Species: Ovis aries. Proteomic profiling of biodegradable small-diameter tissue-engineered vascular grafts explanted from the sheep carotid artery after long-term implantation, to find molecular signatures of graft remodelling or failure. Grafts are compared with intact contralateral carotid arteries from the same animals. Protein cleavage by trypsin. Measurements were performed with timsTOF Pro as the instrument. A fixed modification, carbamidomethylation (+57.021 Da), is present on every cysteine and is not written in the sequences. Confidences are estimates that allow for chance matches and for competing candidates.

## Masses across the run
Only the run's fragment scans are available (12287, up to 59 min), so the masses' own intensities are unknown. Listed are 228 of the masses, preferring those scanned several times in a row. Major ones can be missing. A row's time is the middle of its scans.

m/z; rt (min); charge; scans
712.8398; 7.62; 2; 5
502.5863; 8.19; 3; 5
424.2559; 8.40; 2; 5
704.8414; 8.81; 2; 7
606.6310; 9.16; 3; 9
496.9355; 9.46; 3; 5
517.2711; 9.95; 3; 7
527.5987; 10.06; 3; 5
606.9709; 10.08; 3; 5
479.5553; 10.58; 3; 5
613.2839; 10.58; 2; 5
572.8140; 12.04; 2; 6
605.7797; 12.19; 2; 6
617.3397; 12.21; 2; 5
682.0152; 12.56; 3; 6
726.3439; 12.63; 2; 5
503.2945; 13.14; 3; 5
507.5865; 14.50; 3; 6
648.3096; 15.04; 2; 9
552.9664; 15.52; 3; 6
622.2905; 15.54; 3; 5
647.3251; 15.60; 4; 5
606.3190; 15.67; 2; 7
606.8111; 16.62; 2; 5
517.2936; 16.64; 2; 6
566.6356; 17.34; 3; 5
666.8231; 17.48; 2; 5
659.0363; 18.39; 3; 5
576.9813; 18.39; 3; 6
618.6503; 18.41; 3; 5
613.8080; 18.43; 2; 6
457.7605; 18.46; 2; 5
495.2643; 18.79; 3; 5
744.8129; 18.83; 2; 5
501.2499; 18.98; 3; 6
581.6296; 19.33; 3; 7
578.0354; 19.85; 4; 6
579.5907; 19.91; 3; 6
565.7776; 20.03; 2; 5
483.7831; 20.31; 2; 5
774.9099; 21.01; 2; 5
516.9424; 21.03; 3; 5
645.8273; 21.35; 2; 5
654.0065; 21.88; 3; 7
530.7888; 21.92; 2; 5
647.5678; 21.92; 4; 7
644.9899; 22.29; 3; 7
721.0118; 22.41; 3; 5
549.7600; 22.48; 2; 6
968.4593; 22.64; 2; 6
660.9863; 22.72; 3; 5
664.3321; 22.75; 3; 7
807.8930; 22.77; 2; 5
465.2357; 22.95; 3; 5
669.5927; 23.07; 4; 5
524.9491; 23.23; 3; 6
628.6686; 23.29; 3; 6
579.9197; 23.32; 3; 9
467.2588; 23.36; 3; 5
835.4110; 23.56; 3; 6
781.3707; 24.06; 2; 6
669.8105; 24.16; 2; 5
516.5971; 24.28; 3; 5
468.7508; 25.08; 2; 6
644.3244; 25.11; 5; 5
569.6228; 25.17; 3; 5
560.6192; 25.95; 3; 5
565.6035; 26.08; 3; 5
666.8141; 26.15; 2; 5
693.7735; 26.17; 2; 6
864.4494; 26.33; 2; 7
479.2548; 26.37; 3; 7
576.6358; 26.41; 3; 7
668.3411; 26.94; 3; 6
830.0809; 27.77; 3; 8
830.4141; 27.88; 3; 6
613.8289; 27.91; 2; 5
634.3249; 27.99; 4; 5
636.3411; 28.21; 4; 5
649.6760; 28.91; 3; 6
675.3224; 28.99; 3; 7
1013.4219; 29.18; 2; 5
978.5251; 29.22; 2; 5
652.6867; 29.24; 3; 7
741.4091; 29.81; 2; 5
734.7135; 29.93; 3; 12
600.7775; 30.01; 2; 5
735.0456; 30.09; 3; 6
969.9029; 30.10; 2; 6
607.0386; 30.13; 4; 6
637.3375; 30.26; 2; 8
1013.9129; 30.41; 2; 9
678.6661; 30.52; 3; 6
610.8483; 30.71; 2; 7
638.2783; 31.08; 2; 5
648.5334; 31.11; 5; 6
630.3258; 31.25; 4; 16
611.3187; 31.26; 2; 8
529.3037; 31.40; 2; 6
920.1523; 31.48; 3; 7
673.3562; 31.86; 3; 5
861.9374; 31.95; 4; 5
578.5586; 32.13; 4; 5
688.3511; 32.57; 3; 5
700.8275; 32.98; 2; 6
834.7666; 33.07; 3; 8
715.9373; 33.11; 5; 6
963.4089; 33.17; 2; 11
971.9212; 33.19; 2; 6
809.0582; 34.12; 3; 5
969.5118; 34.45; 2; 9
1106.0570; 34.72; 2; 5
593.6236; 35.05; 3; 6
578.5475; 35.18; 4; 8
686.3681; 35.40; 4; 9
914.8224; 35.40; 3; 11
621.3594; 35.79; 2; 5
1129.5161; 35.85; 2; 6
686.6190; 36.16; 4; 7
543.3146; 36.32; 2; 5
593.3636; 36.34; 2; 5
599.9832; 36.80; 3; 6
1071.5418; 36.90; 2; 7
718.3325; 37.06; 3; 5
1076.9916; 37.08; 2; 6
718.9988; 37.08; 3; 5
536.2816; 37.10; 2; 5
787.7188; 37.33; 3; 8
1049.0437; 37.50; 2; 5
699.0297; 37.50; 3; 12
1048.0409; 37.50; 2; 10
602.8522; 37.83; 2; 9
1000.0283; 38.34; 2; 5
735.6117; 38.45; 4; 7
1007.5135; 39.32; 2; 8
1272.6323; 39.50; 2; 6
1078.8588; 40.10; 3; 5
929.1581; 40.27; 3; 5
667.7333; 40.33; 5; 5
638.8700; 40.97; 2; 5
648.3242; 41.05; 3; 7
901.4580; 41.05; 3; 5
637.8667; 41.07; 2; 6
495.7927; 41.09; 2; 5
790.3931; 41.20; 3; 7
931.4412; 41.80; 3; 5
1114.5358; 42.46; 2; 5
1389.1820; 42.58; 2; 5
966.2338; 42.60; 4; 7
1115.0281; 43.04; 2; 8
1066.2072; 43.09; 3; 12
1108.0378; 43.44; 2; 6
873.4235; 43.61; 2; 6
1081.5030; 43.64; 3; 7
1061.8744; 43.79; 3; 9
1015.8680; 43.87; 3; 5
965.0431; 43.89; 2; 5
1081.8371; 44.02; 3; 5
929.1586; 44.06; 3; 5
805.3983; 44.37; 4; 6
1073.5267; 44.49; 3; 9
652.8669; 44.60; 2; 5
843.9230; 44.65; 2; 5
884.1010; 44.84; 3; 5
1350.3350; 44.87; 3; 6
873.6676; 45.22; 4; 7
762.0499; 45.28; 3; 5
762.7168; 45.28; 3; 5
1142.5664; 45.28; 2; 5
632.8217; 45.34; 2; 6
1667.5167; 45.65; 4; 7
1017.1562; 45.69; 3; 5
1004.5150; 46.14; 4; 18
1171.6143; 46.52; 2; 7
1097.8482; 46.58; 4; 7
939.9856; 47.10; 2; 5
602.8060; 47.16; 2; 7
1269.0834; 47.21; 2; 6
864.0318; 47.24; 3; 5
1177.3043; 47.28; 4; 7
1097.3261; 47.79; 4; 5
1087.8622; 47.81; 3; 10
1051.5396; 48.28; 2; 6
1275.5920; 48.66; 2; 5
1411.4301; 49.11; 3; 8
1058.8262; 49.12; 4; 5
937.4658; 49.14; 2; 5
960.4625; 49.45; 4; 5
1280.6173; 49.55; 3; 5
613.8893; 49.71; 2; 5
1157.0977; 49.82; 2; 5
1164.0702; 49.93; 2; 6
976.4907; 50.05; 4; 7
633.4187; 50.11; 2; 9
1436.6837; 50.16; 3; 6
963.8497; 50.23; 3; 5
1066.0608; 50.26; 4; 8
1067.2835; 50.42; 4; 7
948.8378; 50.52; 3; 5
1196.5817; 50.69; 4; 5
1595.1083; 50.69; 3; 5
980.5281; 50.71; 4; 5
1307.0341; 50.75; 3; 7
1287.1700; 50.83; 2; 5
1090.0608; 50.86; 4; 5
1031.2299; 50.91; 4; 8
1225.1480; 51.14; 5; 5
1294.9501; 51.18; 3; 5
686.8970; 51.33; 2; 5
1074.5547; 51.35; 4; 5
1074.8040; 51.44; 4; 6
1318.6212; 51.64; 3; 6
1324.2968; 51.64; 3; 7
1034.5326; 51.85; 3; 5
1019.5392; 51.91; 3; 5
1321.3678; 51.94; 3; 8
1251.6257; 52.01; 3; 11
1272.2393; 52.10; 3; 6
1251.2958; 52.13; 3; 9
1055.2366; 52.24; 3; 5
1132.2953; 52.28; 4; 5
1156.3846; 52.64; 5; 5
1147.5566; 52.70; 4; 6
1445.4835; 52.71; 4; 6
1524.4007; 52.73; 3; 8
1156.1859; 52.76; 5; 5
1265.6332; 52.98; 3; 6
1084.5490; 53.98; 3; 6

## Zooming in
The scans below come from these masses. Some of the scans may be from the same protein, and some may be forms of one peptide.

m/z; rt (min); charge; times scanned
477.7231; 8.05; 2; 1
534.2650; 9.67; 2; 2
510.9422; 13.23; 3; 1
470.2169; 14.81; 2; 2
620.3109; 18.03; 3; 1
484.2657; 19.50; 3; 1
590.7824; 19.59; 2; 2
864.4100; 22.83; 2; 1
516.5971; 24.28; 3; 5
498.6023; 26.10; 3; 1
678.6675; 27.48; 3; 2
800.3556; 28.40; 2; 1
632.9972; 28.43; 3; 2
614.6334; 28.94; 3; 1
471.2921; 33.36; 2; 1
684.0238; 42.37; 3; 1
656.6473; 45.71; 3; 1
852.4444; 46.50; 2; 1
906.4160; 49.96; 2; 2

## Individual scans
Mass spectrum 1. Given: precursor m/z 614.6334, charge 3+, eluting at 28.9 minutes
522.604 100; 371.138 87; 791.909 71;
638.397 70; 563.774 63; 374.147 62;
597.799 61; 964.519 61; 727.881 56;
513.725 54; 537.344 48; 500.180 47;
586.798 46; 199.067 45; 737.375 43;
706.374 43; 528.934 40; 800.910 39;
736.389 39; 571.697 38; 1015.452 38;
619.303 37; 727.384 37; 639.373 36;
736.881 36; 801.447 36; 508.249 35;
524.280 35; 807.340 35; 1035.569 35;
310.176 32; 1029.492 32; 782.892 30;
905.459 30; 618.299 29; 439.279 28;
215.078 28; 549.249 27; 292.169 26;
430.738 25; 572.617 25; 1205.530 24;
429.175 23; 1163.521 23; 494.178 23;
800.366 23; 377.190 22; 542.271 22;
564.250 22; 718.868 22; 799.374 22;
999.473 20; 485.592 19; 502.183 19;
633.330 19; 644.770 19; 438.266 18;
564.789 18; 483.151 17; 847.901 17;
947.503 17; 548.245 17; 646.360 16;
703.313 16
Best candidate: (pyro)-QMQEIGHAYYTVYKK
Est. probability: 99%
Explained peaks: 438.266 [y3] | 537.344 [y4] | 638.397 [y5] | 801.447 [y6] | 964.519 [y7] | 1035.569 [y8] | 586.798 [y9^2] | 736.389 [y12^2] | 371.138 [b3] | 500.180 [b4] | 807.340 [b7] | 947.503 [y7-NH3] | 727.384 [y12-H2O^2] | 727.881 [y12-NH3^2] | 791.909 [y13-NH3^2] | 483.151 [b4-NH3] | 644.770 [b11-NH3^2]

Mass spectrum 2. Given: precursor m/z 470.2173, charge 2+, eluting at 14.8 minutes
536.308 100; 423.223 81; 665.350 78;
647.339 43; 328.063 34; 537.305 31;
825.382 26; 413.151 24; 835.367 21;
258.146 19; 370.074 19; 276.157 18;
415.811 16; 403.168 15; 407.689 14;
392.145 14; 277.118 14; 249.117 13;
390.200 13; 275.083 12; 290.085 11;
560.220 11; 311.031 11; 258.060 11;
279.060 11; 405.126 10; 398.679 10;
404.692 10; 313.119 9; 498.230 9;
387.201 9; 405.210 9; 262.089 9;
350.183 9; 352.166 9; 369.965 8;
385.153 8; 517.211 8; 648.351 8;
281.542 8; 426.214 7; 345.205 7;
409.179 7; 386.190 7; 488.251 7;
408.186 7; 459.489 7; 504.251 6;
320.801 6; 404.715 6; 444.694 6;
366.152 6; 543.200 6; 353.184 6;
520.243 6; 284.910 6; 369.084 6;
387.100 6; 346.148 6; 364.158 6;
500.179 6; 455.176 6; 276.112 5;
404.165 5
Best candidate: NCELFEK
Est. probability: 99%
Explained peaks: 276.157 [y2] | 423.223 [y3] | 536.308 [y4] | 665.350 [y5] | 825.382 [y6] | 275.083 [b2] | 517.211 [b4] | 258.146 [y2-H2O] | 405.210 [y3-H2O] | 647.339 [y5-H2O] | 387.100 [b3-NH3] | 500.179 [b4-NH3] | 277.118 [int. FE] | 385.153 [int. CEL-H2O] | 390.200 [int. ELF] | 403.168 [int. CEL]

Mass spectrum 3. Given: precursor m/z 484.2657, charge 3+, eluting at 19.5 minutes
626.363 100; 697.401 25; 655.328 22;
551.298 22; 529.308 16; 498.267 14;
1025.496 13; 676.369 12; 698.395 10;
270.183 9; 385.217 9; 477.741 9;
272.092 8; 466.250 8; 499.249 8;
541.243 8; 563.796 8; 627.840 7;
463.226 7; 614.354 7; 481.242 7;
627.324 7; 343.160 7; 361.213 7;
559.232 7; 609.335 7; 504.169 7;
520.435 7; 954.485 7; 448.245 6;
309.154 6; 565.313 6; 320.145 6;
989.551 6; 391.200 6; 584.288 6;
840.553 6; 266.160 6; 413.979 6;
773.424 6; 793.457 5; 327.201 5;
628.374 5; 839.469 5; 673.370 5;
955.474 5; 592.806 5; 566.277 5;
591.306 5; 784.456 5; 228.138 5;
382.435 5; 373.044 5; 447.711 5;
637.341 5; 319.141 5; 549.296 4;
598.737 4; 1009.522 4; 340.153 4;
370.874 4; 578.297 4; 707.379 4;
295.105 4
Best candidate: VVAGVASALAHRYH
Est. probability: 90%
Explained peaks: 319.141 [y2] | 954.485 [y8] | 477.741 [y8^2] | 591.306 [y11^2] | 676.369 [y13^2] | 270.183 [b3] | 327.201 [b4]

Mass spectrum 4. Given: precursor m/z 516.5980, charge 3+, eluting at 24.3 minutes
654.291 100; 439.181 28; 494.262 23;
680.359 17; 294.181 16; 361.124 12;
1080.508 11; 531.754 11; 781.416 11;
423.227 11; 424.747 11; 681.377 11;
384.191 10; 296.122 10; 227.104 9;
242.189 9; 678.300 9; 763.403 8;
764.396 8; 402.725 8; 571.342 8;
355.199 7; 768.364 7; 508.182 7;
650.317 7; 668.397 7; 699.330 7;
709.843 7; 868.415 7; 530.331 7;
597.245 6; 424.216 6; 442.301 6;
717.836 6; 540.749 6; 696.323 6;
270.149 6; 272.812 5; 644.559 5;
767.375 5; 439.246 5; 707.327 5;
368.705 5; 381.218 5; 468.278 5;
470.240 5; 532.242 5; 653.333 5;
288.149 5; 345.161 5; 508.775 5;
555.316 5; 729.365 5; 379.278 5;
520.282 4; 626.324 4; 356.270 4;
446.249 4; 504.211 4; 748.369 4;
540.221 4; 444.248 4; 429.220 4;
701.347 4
Best candidate: LKPEPDTLCAEFK
Est. probability: 99%
Explained peaks: 294.181 [y2] | 423.227 [y3] | 494.262 [y4] | 654.291 [y5] | 767.375 [y6] | 384.191 [y6^2] | 868.415 [y7] | 1080.508 [y9] | 540.749 [y9^2] | 717.836 [y12^2] | 242.189 [b2] | 468.278 [b4] | 680.359 [b6] | 781.416 [b7] | 701.347 [b12^2] | 531.754 [y9-H2O^2] | 532.242 [y9-NH3^2] | 763.403 [b7-H2O] | 764.396 [b7-NH3] | 227.104 [int. PE] | 345.161 [int. LCA] | 355.199 [int. KPE] | 439.181 [int. PEPD]

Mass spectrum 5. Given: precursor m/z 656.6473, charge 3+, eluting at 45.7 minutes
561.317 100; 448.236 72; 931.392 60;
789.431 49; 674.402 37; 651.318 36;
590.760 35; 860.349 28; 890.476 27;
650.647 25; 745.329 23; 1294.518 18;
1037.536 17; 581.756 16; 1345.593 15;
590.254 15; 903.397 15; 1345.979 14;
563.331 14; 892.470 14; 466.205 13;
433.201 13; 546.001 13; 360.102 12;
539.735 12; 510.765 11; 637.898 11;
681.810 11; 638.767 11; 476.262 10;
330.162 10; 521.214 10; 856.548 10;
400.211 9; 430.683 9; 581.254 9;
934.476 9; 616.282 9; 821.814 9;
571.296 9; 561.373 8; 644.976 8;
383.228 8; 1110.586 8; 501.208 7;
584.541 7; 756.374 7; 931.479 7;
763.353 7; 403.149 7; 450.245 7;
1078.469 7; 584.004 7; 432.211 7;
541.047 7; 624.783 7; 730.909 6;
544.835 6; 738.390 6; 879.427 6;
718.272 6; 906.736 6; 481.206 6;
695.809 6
Best candidate: RWGTDEDAFTDILCLR
Est. probability: 99%
Explained peaks: 448.236 [y3] | 561.317 [y4] | 674.402 [y5] | 789.431 [y6] | 890.476 [y7] | 1037.536 [y8] | 400.211 [b3] | 616.282 [b5] | 745.329 [b6] | 860.349 [b7] | 430.683 [b7^2] | 931.392 [b8] | 466.205 [b8^2] | 1078.469 [b9] | 539.735 [b9^2] | 590.254 [b10^2] | 1294.518 [b11] | 510.765 [y8-NH3^2] | 581.254 [b10-H2O^2] | 638.767 [b11-H2O^2] | 695.809 [b12-NH3^2] | 903.397 [a8] | 650.647 [prec-H2O^3] | 360.102 [int. DED] | 403.149 [int. GTDE]

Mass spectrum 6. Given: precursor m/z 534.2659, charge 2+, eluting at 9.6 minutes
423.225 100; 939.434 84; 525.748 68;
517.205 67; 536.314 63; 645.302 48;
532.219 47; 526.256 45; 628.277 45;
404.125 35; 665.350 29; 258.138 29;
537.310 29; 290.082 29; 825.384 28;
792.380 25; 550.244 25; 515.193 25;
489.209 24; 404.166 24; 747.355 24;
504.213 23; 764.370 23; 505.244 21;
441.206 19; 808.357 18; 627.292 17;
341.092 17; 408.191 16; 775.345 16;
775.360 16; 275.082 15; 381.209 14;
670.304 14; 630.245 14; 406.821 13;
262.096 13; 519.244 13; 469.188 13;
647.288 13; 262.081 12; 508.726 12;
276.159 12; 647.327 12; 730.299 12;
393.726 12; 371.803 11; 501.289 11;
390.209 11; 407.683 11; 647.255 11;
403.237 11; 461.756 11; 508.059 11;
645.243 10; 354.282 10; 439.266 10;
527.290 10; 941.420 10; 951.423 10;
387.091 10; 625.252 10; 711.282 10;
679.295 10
Relative to scan 2, the neutral mass is about 128.10 Da heavier. Shared peaks include scan 2's y2, y3, y4, y5 and y6. Shifted by that mass: that scan's b4 to 645.302 (b5 here).
Best candidate: KNCELFEK
Est. probability: 99%
Explained peaks: 276.159 [y2] | 423.225 [y3] | 536.314 [y4] | 665.350 [y5] | 825.384 [y6] | 939.434 [y7] | 532.219 [b4] | 645.302 [b5] | 792.380 [b6] | 647.327 [y5-H2O] | 808.357 [y6-NH3] | 515.193 [b4-NH3] | 627.292 [b5-H2O] | 628.277 [b5-NH3] | 775.345 [b6-NH3] | 525.748 [prec-NH3^2] | 275.082 [int. NC] | 290.082 [int. CE] | 404.125 [int. NCE] | 519.244 [int. ELFE]

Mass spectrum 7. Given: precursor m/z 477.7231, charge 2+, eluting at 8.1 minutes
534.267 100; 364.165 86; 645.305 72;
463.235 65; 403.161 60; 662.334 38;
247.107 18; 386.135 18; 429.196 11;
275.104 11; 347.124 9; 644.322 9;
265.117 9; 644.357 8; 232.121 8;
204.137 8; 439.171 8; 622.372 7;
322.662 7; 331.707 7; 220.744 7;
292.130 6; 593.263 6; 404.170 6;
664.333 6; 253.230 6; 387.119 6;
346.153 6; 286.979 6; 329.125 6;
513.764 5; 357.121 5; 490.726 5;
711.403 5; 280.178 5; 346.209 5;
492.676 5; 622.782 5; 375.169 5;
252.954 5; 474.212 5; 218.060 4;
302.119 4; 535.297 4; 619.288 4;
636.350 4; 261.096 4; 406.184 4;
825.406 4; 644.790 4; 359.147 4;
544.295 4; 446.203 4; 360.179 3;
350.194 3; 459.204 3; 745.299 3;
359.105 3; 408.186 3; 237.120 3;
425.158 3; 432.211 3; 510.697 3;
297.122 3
Best candidate: EYQAVCGK
Est. probability: 99%
Explained peaks: 204.137 [y2] | 364.165 [y3] | 463.235 [y4] | 232.121 [y4^2] | 534.267 [y5] | 662.334 [y6] | 825.406 [y7] | 346.153 [y3-H2O] | 446.203 [y4-NH3] | 645.305 [y6-NH3] | 275.104 [b2-H2O] | 403.161 [b3-H2O] | 265.117 [a2] | 218.060 [int. CG] | 292.130 [int. YQ] | 459.204 [int. QAVC]

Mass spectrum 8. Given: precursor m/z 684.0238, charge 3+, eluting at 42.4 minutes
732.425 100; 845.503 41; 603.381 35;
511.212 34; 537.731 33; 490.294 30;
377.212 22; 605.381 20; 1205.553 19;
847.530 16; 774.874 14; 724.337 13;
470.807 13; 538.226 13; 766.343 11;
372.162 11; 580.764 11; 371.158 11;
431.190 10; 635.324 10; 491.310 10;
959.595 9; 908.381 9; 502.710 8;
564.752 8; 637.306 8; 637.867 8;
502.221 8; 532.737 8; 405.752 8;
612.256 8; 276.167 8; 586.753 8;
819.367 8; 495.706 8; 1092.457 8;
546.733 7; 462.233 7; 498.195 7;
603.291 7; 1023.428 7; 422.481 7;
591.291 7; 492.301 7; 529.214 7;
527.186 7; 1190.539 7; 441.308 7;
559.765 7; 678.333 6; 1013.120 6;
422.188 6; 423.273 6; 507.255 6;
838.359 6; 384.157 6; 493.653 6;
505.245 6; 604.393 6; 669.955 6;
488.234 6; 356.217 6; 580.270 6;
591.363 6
Best candidate: SMKGTGTNEDALIEILTTR
Est. probability: 99%
Explained peaks: 276.167 [y2] | 377.212 [y3] | 490.294 [y4] | 603.381 [y5] | 732.425 [y6] | 845.503 [y7] | 505.245 [b5] | 511.212 [b10^2] | 1092.457 [b11] | 546.733 [b11^2] | 1205.553 [b12] | 724.337 [b14^2] | 502.710 [b10-NH3^2] | 537.731 [b11-H2O^2] | 538.226 [b11-NH3^2] | 678.333 [prec-NH3^3] | 356.217 [int. LIE]

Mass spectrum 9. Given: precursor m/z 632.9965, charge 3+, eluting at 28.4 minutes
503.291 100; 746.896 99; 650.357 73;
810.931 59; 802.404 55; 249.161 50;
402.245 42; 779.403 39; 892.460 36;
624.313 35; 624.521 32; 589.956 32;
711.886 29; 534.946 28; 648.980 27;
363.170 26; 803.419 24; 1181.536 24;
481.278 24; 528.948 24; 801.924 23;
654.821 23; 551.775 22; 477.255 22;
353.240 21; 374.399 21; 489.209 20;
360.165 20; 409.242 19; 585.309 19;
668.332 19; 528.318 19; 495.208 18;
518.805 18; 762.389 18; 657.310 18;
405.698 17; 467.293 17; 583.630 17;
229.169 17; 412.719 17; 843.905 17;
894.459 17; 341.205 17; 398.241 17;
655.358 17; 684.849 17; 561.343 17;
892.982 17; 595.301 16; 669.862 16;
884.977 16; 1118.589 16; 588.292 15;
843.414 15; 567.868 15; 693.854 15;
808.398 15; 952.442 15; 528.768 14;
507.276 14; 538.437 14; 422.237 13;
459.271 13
Best candidate: LYQALKGAGTDEFTLNR
Est. probability: 99%
Explained peaks: 402.245 [y3] | 503.291 [y4] | 650.357 [y5] | 779.403 [y6] | 654.821 [y12^2] | 746.896 [y14^2] | 810.931 [y15^2] | 892.460 [y16^2] | 595.301 [y16^3] | 1118.589 [b11] | 624.313 [b12^2] | 762.389 [y6-NH3] | 801.924 [y15-H2O^2] | 802.404 [y15-NH3^2] | 249.161 [a2]

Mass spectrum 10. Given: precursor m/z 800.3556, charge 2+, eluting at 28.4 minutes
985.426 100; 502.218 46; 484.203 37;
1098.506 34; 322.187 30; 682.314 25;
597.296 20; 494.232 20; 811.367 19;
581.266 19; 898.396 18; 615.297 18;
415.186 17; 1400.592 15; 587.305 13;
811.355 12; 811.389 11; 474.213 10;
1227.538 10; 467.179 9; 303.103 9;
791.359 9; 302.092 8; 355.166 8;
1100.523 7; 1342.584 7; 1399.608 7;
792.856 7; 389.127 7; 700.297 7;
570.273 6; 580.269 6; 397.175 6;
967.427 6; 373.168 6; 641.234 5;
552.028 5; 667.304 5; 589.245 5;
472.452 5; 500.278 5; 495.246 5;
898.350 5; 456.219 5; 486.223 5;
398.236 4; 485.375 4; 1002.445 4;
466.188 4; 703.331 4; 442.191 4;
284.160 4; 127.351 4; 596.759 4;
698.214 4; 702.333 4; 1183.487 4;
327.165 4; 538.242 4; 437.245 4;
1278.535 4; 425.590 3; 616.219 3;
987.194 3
Best candidate: SLGDEISSETSGDFR
Est. probability: 99%
Explained peaks: 322.187 [y2] | 494.232 [y4] | 581.266 [y5] | 682.314 [y6] | 811.355 [y7] | 898.396 [y8] | 985.426 [y9] | 1098.506 [y10] | 1227.538 [y11] | 1342.584 [y12] | 1399.608 [y13] | 700.297 [y13^2] | 373.168 [b4] | 502.218 [b5] | 615.297 [b6] | 702.333 [b7] | 1278.535 [b13] | 397.175 [y7-H2O^2] | 967.427 [y9-H2O] | 355.166 [b4-H2O] | 484.203 [b5-H2O] | 597.296 [b6-H2O] | 587.305 [a6] | 791.359 [prec-H2O^2]

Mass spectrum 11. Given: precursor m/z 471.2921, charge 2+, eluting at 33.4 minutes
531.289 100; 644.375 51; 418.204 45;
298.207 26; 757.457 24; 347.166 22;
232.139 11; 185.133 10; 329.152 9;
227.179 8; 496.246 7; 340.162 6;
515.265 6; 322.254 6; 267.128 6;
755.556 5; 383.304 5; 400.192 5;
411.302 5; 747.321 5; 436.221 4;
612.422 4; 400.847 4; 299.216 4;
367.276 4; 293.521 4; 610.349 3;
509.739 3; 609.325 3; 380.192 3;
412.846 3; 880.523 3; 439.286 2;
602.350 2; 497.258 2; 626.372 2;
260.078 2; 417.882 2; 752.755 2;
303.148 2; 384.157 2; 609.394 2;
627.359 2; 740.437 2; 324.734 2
Best candidate: ALLILAN(deam)GR
Est. probability: 99%
Explained peaks: 232.139 [y2] | 347.166 [y3] | 418.204 [y4] | 531.289 [y5] | 644.375 [y6] | 757.457 [y7] | 298.207 [b3] | 411.302 [b4] | 400.192 [y4-H2O] | 740.437 [y7-NH3] | 383.304 [a4]

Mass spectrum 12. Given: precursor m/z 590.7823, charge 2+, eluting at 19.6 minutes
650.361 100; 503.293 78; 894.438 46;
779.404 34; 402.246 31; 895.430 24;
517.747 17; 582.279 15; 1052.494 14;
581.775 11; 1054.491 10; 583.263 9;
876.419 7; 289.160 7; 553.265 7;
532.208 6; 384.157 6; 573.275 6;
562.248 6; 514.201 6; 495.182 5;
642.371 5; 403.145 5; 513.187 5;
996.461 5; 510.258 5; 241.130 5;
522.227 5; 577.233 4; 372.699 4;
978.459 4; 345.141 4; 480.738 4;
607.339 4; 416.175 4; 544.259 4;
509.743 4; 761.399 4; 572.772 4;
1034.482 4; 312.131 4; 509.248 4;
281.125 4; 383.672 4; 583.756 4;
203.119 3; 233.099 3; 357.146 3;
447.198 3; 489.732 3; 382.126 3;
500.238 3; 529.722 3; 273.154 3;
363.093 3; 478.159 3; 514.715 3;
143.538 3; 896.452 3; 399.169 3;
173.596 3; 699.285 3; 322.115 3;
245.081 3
Against scan 9, this peptide measures about 716.42 Da lighter. Shared peaks include scan 9's y3, y4, y5 and y6.
Best candidate: GAGTDEFTLNR
Est. probability: 99%
Explained peaks: 289.160 [y2] | 402.246 [y3] | 503.293 [y4] | 650.361 [y5] | 779.404 [y6] | 894.438 [y7] | 1052.494 [y9] | 761.399 [y6-H2O] | 876.419 [y7-H2O] | 978.459 [y8-NH3] | 489.732 [y8-NH3^2] | 1034.482 [y9-H2O] | 517.747 [y9-H2O^2] | 553.265 [y10-H2O^2] | 513.187 [b6-H2O] | 581.775 [prec-H2O^2] | 345.141 [int. AGTD] | 403.145 [int. GTDE] | 582.279 [prec-H2O^2 isotope]

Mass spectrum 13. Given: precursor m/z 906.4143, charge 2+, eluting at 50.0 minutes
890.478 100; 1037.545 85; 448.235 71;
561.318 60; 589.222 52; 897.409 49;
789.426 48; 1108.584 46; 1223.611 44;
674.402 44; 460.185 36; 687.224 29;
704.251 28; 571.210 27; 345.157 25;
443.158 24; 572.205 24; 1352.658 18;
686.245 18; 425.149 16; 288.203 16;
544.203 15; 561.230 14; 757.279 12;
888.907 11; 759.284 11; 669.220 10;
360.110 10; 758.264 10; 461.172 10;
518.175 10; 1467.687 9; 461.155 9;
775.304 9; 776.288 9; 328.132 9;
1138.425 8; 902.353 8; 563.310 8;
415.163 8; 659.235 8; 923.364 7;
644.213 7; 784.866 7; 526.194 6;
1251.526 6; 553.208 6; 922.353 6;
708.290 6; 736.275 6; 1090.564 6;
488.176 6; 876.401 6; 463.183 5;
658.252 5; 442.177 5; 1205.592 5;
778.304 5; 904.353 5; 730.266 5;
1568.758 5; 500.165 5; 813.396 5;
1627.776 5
Relative to scan 5, this peptide measures about 156.11 Da lighter. Shared peaks include scan 5's y3, y4, y5, y6, y7 and y8. Shifted by that mass: that scan's b5 to 460.185 (b4 here), b6 to 589.222 (b5 here), b7 to 704.251 (b6 here), b8 to 775.304 (b7 here), b9 to 922.353 (b8 here).
Best candidate: WGTDEDAFTDILCLR
Est. probability: 99%
Explained peaks: 288.203 [y2] | 448.235 [y3] | 561.318 [y4] | 674.402 [y5] | 789.426 [y6] | 890.478 [y7] | 1037.545 [y8] | 1108.584 [y9] | 1223.611 [y10] | 1352.658 [y11] | 1467.687 [y12] | 784.866 [y13^2] | 345.157 [b3] | 460.185 [b4] | 589.222 [b5] | 704.251 [b6] | 775.304 [b7] | 922.353 [b8] | 1138.425 [b10] | 1251.526 [b11] | 1090.564 [y9-H2O] | 1205.592 [y10-H2O] | 442.177 [b4-H2O] | 571.210 [b5-H2O] | 686.245 [b6-H2O] | 757.279 [b7-H2O] | 904.353 [b8-H2O] | 561.230 [a5] | 897.409 [prec-H2O^2] | 461.155 [int. TDED] | 463.183 [int. EDAF]

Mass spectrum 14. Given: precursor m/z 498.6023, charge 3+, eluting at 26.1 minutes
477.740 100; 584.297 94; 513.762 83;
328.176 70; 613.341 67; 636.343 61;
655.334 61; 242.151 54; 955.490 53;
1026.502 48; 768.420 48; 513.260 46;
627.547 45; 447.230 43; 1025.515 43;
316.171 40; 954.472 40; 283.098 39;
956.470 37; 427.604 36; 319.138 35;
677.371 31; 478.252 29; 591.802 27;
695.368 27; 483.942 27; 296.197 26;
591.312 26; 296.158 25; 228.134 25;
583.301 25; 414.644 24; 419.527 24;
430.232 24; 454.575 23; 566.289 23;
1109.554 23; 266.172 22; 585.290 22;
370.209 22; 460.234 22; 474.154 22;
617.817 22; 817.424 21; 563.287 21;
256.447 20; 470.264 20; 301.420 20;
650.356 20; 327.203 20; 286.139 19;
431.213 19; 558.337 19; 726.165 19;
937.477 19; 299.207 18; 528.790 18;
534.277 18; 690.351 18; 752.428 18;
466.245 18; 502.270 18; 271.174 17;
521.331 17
Best candidate: (carb)-VVAGVASALAHRYH
Est. probability: 35%
Runners-up: none of these (confidence 65%)
Explained peaks: 319.138 [y2] | 954.472 [y8] | 477.740 [y8^2] | 1025.515 [y9] | 513.260 [y9^2] | 591.312 [y11^2] | 242.151 [b2] | 370.209 [b4] | 937.477 [y8-NH3] | 617.817 [y12-H2O^2]

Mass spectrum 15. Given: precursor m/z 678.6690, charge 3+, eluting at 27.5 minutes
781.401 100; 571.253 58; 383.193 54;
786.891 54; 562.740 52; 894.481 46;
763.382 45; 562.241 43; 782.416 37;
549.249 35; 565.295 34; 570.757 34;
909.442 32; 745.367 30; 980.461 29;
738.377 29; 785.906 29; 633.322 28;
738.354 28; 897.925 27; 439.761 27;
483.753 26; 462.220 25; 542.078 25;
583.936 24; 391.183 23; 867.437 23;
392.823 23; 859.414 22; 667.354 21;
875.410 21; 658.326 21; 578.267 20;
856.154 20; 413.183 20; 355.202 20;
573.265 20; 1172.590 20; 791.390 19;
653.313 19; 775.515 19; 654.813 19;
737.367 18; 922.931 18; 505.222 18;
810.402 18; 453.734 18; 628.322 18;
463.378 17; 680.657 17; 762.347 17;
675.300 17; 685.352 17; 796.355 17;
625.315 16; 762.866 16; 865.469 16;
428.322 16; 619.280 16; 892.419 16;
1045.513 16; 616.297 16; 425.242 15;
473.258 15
Best candidate: LKPEPDTLCAEFK(carb)ADEK
Est. probability: 35%
Runners-up: none of these (confidence 65%)
Explained peaks: 391.183 [y3] | 462.220 [y4] | 633.322 [y5] | 909.442 [y7] | 980.461 [y8] | 570.757 [y9^2] | 781.401 [b7] | 894.481 [b8] | 786.891 [b13^2] | 616.297 [y5-NH3] | 892.419 [y7-NH3] | 562.241 [y9-NH3^2] | 619.280 [b11-NH3^2] | 653.313 [int. PEPDTL] | 562.740 [y9-NH3^2 isotope]

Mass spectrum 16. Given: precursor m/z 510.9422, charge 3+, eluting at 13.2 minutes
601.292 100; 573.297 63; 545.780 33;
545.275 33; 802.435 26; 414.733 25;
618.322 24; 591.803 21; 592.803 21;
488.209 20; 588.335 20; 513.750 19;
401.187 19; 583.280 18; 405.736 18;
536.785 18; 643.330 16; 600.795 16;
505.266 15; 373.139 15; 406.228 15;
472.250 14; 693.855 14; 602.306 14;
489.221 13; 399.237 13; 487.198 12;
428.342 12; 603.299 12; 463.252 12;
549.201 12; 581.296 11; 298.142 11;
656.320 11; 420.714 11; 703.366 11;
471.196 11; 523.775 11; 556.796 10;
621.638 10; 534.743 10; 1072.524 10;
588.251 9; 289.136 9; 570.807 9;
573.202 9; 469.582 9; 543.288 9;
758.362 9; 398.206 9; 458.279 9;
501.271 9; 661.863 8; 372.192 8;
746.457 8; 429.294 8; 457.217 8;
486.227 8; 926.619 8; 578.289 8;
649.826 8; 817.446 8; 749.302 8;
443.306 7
Best candidate: RDESLKVDEQLAK
Est. probability: 99%
Explained peaks: 588.335 [y5] | 703.366 [y6] | 802.435 [y7] | 488.209 [b4] | 601.292 [b5] | 414.733 [b7^2] | 472.250 [b8^2] | 1072.524 [b9] | 600.795 [b10^2] | 583.280 [b5-H2O] | 573.297 [a5] | 505.266 [prec-NH3^3]

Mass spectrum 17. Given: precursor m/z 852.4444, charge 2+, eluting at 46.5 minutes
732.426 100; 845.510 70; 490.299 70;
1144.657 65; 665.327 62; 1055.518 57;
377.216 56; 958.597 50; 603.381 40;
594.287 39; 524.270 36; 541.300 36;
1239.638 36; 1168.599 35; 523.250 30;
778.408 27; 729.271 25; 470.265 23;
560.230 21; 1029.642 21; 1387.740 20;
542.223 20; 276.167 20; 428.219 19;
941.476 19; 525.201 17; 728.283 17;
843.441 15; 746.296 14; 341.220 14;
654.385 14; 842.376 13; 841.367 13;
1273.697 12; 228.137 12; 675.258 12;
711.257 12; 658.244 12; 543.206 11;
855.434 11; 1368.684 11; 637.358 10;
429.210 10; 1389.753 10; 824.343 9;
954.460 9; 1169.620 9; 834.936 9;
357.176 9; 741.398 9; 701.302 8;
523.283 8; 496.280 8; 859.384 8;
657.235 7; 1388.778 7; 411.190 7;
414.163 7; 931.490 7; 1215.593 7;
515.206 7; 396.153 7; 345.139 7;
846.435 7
Against scan 8, the neutral mass is about 346.18 Da lighter. The peaks in common include scan 8's y2, y3, y4, y5, y6 and y7. Shifted by that mass: scan 8's b11 to 746.296 (b8 here), b12 to 859.384 (b9 here).
Best candidate: GTGTNEDALIEILTTR
Est. probability: 99%
Explained peaks: 276.167 [y2] | 377.216 [y3] | 490.299 [y4] | 603.381 [y5] | 732.426 [y6] | 845.510 [y7] | 958.597 [y8] | 1029.642 [y9] | 1144.657 [y10] | 1273.697 [y11] | 637.358 [y11^2] | 1387.740 [y12] | 560.230 [b6] | 675.258 [b7] | 746.296 [b8] | 859.384 [b9] | 414.163 [b5-NH3] | 542.223 [b6-H2O] | 543.206 [b6-NH3] | 728.283 [b8-H2O] | 729.271 [b8-NH3] | 841.367 [b9-H2O] | 954.460 [b10-H2O] | 843.441 [prec-H2O^2] | 345.139 [int. TNE] | 842.376 [b9-H2O isotope]

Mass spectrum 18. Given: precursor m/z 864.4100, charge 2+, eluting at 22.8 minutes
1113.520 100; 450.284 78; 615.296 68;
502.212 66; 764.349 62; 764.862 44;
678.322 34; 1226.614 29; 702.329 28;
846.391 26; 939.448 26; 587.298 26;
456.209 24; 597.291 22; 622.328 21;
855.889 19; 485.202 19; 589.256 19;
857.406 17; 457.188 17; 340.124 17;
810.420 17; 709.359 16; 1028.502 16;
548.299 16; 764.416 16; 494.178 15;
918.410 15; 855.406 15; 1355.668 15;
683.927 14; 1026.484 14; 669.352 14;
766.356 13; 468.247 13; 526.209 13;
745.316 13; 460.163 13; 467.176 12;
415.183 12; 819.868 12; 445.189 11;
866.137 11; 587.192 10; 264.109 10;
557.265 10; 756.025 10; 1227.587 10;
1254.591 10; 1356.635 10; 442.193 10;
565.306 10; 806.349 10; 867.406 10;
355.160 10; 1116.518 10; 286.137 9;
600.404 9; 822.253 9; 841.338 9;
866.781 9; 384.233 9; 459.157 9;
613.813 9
Compared with scan 10, this peptide measures about 128.11 Da heavier. The peaks in common include that scan's b5, b6 and b7. Moved by the same mass: scan 10's y2 to 450.284 (y3 here), y4 to 622.328 (y5 here), y5 to 709.359 (y6 here), y6 to 810.420 (y7 here), y7 to 939.448 (y8 here).
Best candidate: SLGDEISSETSGDFRK
Est. probability: 99%
Explained peaks: 450.284 [y3] | 565.306 [y4] | 622.328 [y5] | 709.359 [y6] | 810.420 [y7] | 939.448 [y8] | 1026.484 [y9] | 1113.520 [y10] | 557.265 [y10^2] | 1226.614 [y11] | 613.813 [y11^2] | 1355.668 [y12] | 678.322 [y12^2] | 764.349 [y14^2] | 502.212 [b5] | 615.296 [b6] | 702.329 [b7] | 918.410 [b9] | 355.160 [b4-H2O] | 597.291 [b6-H2O] | 855.406 [prec-H2O^2] | 855.889 [prec-NH3^2] | 415.183 [int. LGDE]

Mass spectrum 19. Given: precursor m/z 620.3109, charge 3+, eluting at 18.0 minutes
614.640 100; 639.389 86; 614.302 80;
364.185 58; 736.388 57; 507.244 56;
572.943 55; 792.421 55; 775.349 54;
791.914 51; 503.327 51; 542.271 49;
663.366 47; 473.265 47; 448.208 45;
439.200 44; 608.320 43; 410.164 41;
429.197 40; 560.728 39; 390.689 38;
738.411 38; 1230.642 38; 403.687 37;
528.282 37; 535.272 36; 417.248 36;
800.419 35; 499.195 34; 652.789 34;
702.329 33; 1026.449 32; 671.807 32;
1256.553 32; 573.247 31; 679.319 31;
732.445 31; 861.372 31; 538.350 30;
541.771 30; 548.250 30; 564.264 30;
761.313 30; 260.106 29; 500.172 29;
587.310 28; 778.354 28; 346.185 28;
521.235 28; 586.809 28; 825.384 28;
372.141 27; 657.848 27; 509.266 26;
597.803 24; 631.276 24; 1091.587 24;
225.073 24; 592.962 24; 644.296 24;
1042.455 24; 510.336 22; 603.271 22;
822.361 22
Best candidate: QMQEIGHAYYTVYKK
Est. probability: 90%
Explained peaks: 586.809 [y9^2] | 736.388 [y12^2] | 800.419 [y13^2] | 260.106 [b2] | 448.208 [b8^2] | 499.195 [b4-H2O] | 403.687 [b7-H2O^2] | 439.200 [b8-H2O^2] | 652.789 [b11-H2O^2] | 702.329 [b12-H2O^2] | 614.302 [prec-H2O^3] | 614.640 [prec-NH3^3] | 364.185 [int. YTV] | 587.310 [y9^2 isotope]

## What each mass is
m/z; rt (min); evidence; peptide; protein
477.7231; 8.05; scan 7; EYQAVCGK; ANXA3
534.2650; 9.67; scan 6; KNCELFEK; ALB
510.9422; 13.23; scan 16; RDESLKVDEQLAK; ANXA3
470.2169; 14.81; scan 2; NCELFEK; ALB
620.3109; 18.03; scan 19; QMQEIGHAYYTVYKK; ANXA3
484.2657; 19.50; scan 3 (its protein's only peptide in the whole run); VVAGVASALAHRYH; HBBC (or a close relative) (rests on one peptide)
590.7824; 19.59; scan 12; GAGTDEFTLNR; ANXA3
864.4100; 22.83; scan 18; SLGDEISSETSGDFRK; ANXA3
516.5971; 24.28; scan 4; LKPEPDTLCAEFK; ALB
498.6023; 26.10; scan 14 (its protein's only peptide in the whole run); (carb)-VVAGVASALAHRYH (only a guess); HBBC (or a close relative), if the peptide is right (rests on one peptide)
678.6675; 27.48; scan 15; LKPEPDTLCAEFK(carb)ADEK (only a guess); ALB, if the peptide is right
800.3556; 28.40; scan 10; SLGDEISSETSGDFR; ANXA3
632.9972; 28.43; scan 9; LYQALKGAGTDEFTLNR; ANXA3
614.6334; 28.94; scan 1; (pyro)-QMQEIGHAYYTVYKK; ANXA3
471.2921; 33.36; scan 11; ALLILAN(deam)GR; ANXA3
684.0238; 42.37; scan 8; SMKGTGTNEDALIEILTTR; ANXA3
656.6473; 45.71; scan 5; RWGTDEDAFTDILCLR; ANXA3
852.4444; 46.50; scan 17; GTGTNEDALIEILTTR; ANXA3
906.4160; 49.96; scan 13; WGTDEDAFTDILCLR; ANXA3

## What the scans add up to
- Scans 1, 5, 7, 8, 9, 10, 11, 12, 13, 16, 17, 18 and 19: 12 peptides of Annexin A3 (ANXA3, A0AC11B6B5). These scans cover residues 59-66, 102-120, 124-176, 189-204 and 258-274 of its 323 residues.
- Scans 2, 4 and 6: 3 peptides of Albumin (ALB, P14639). These scans cover residues 139-151 and 413-420 of its 607 residues. Scan 15 may belong here too.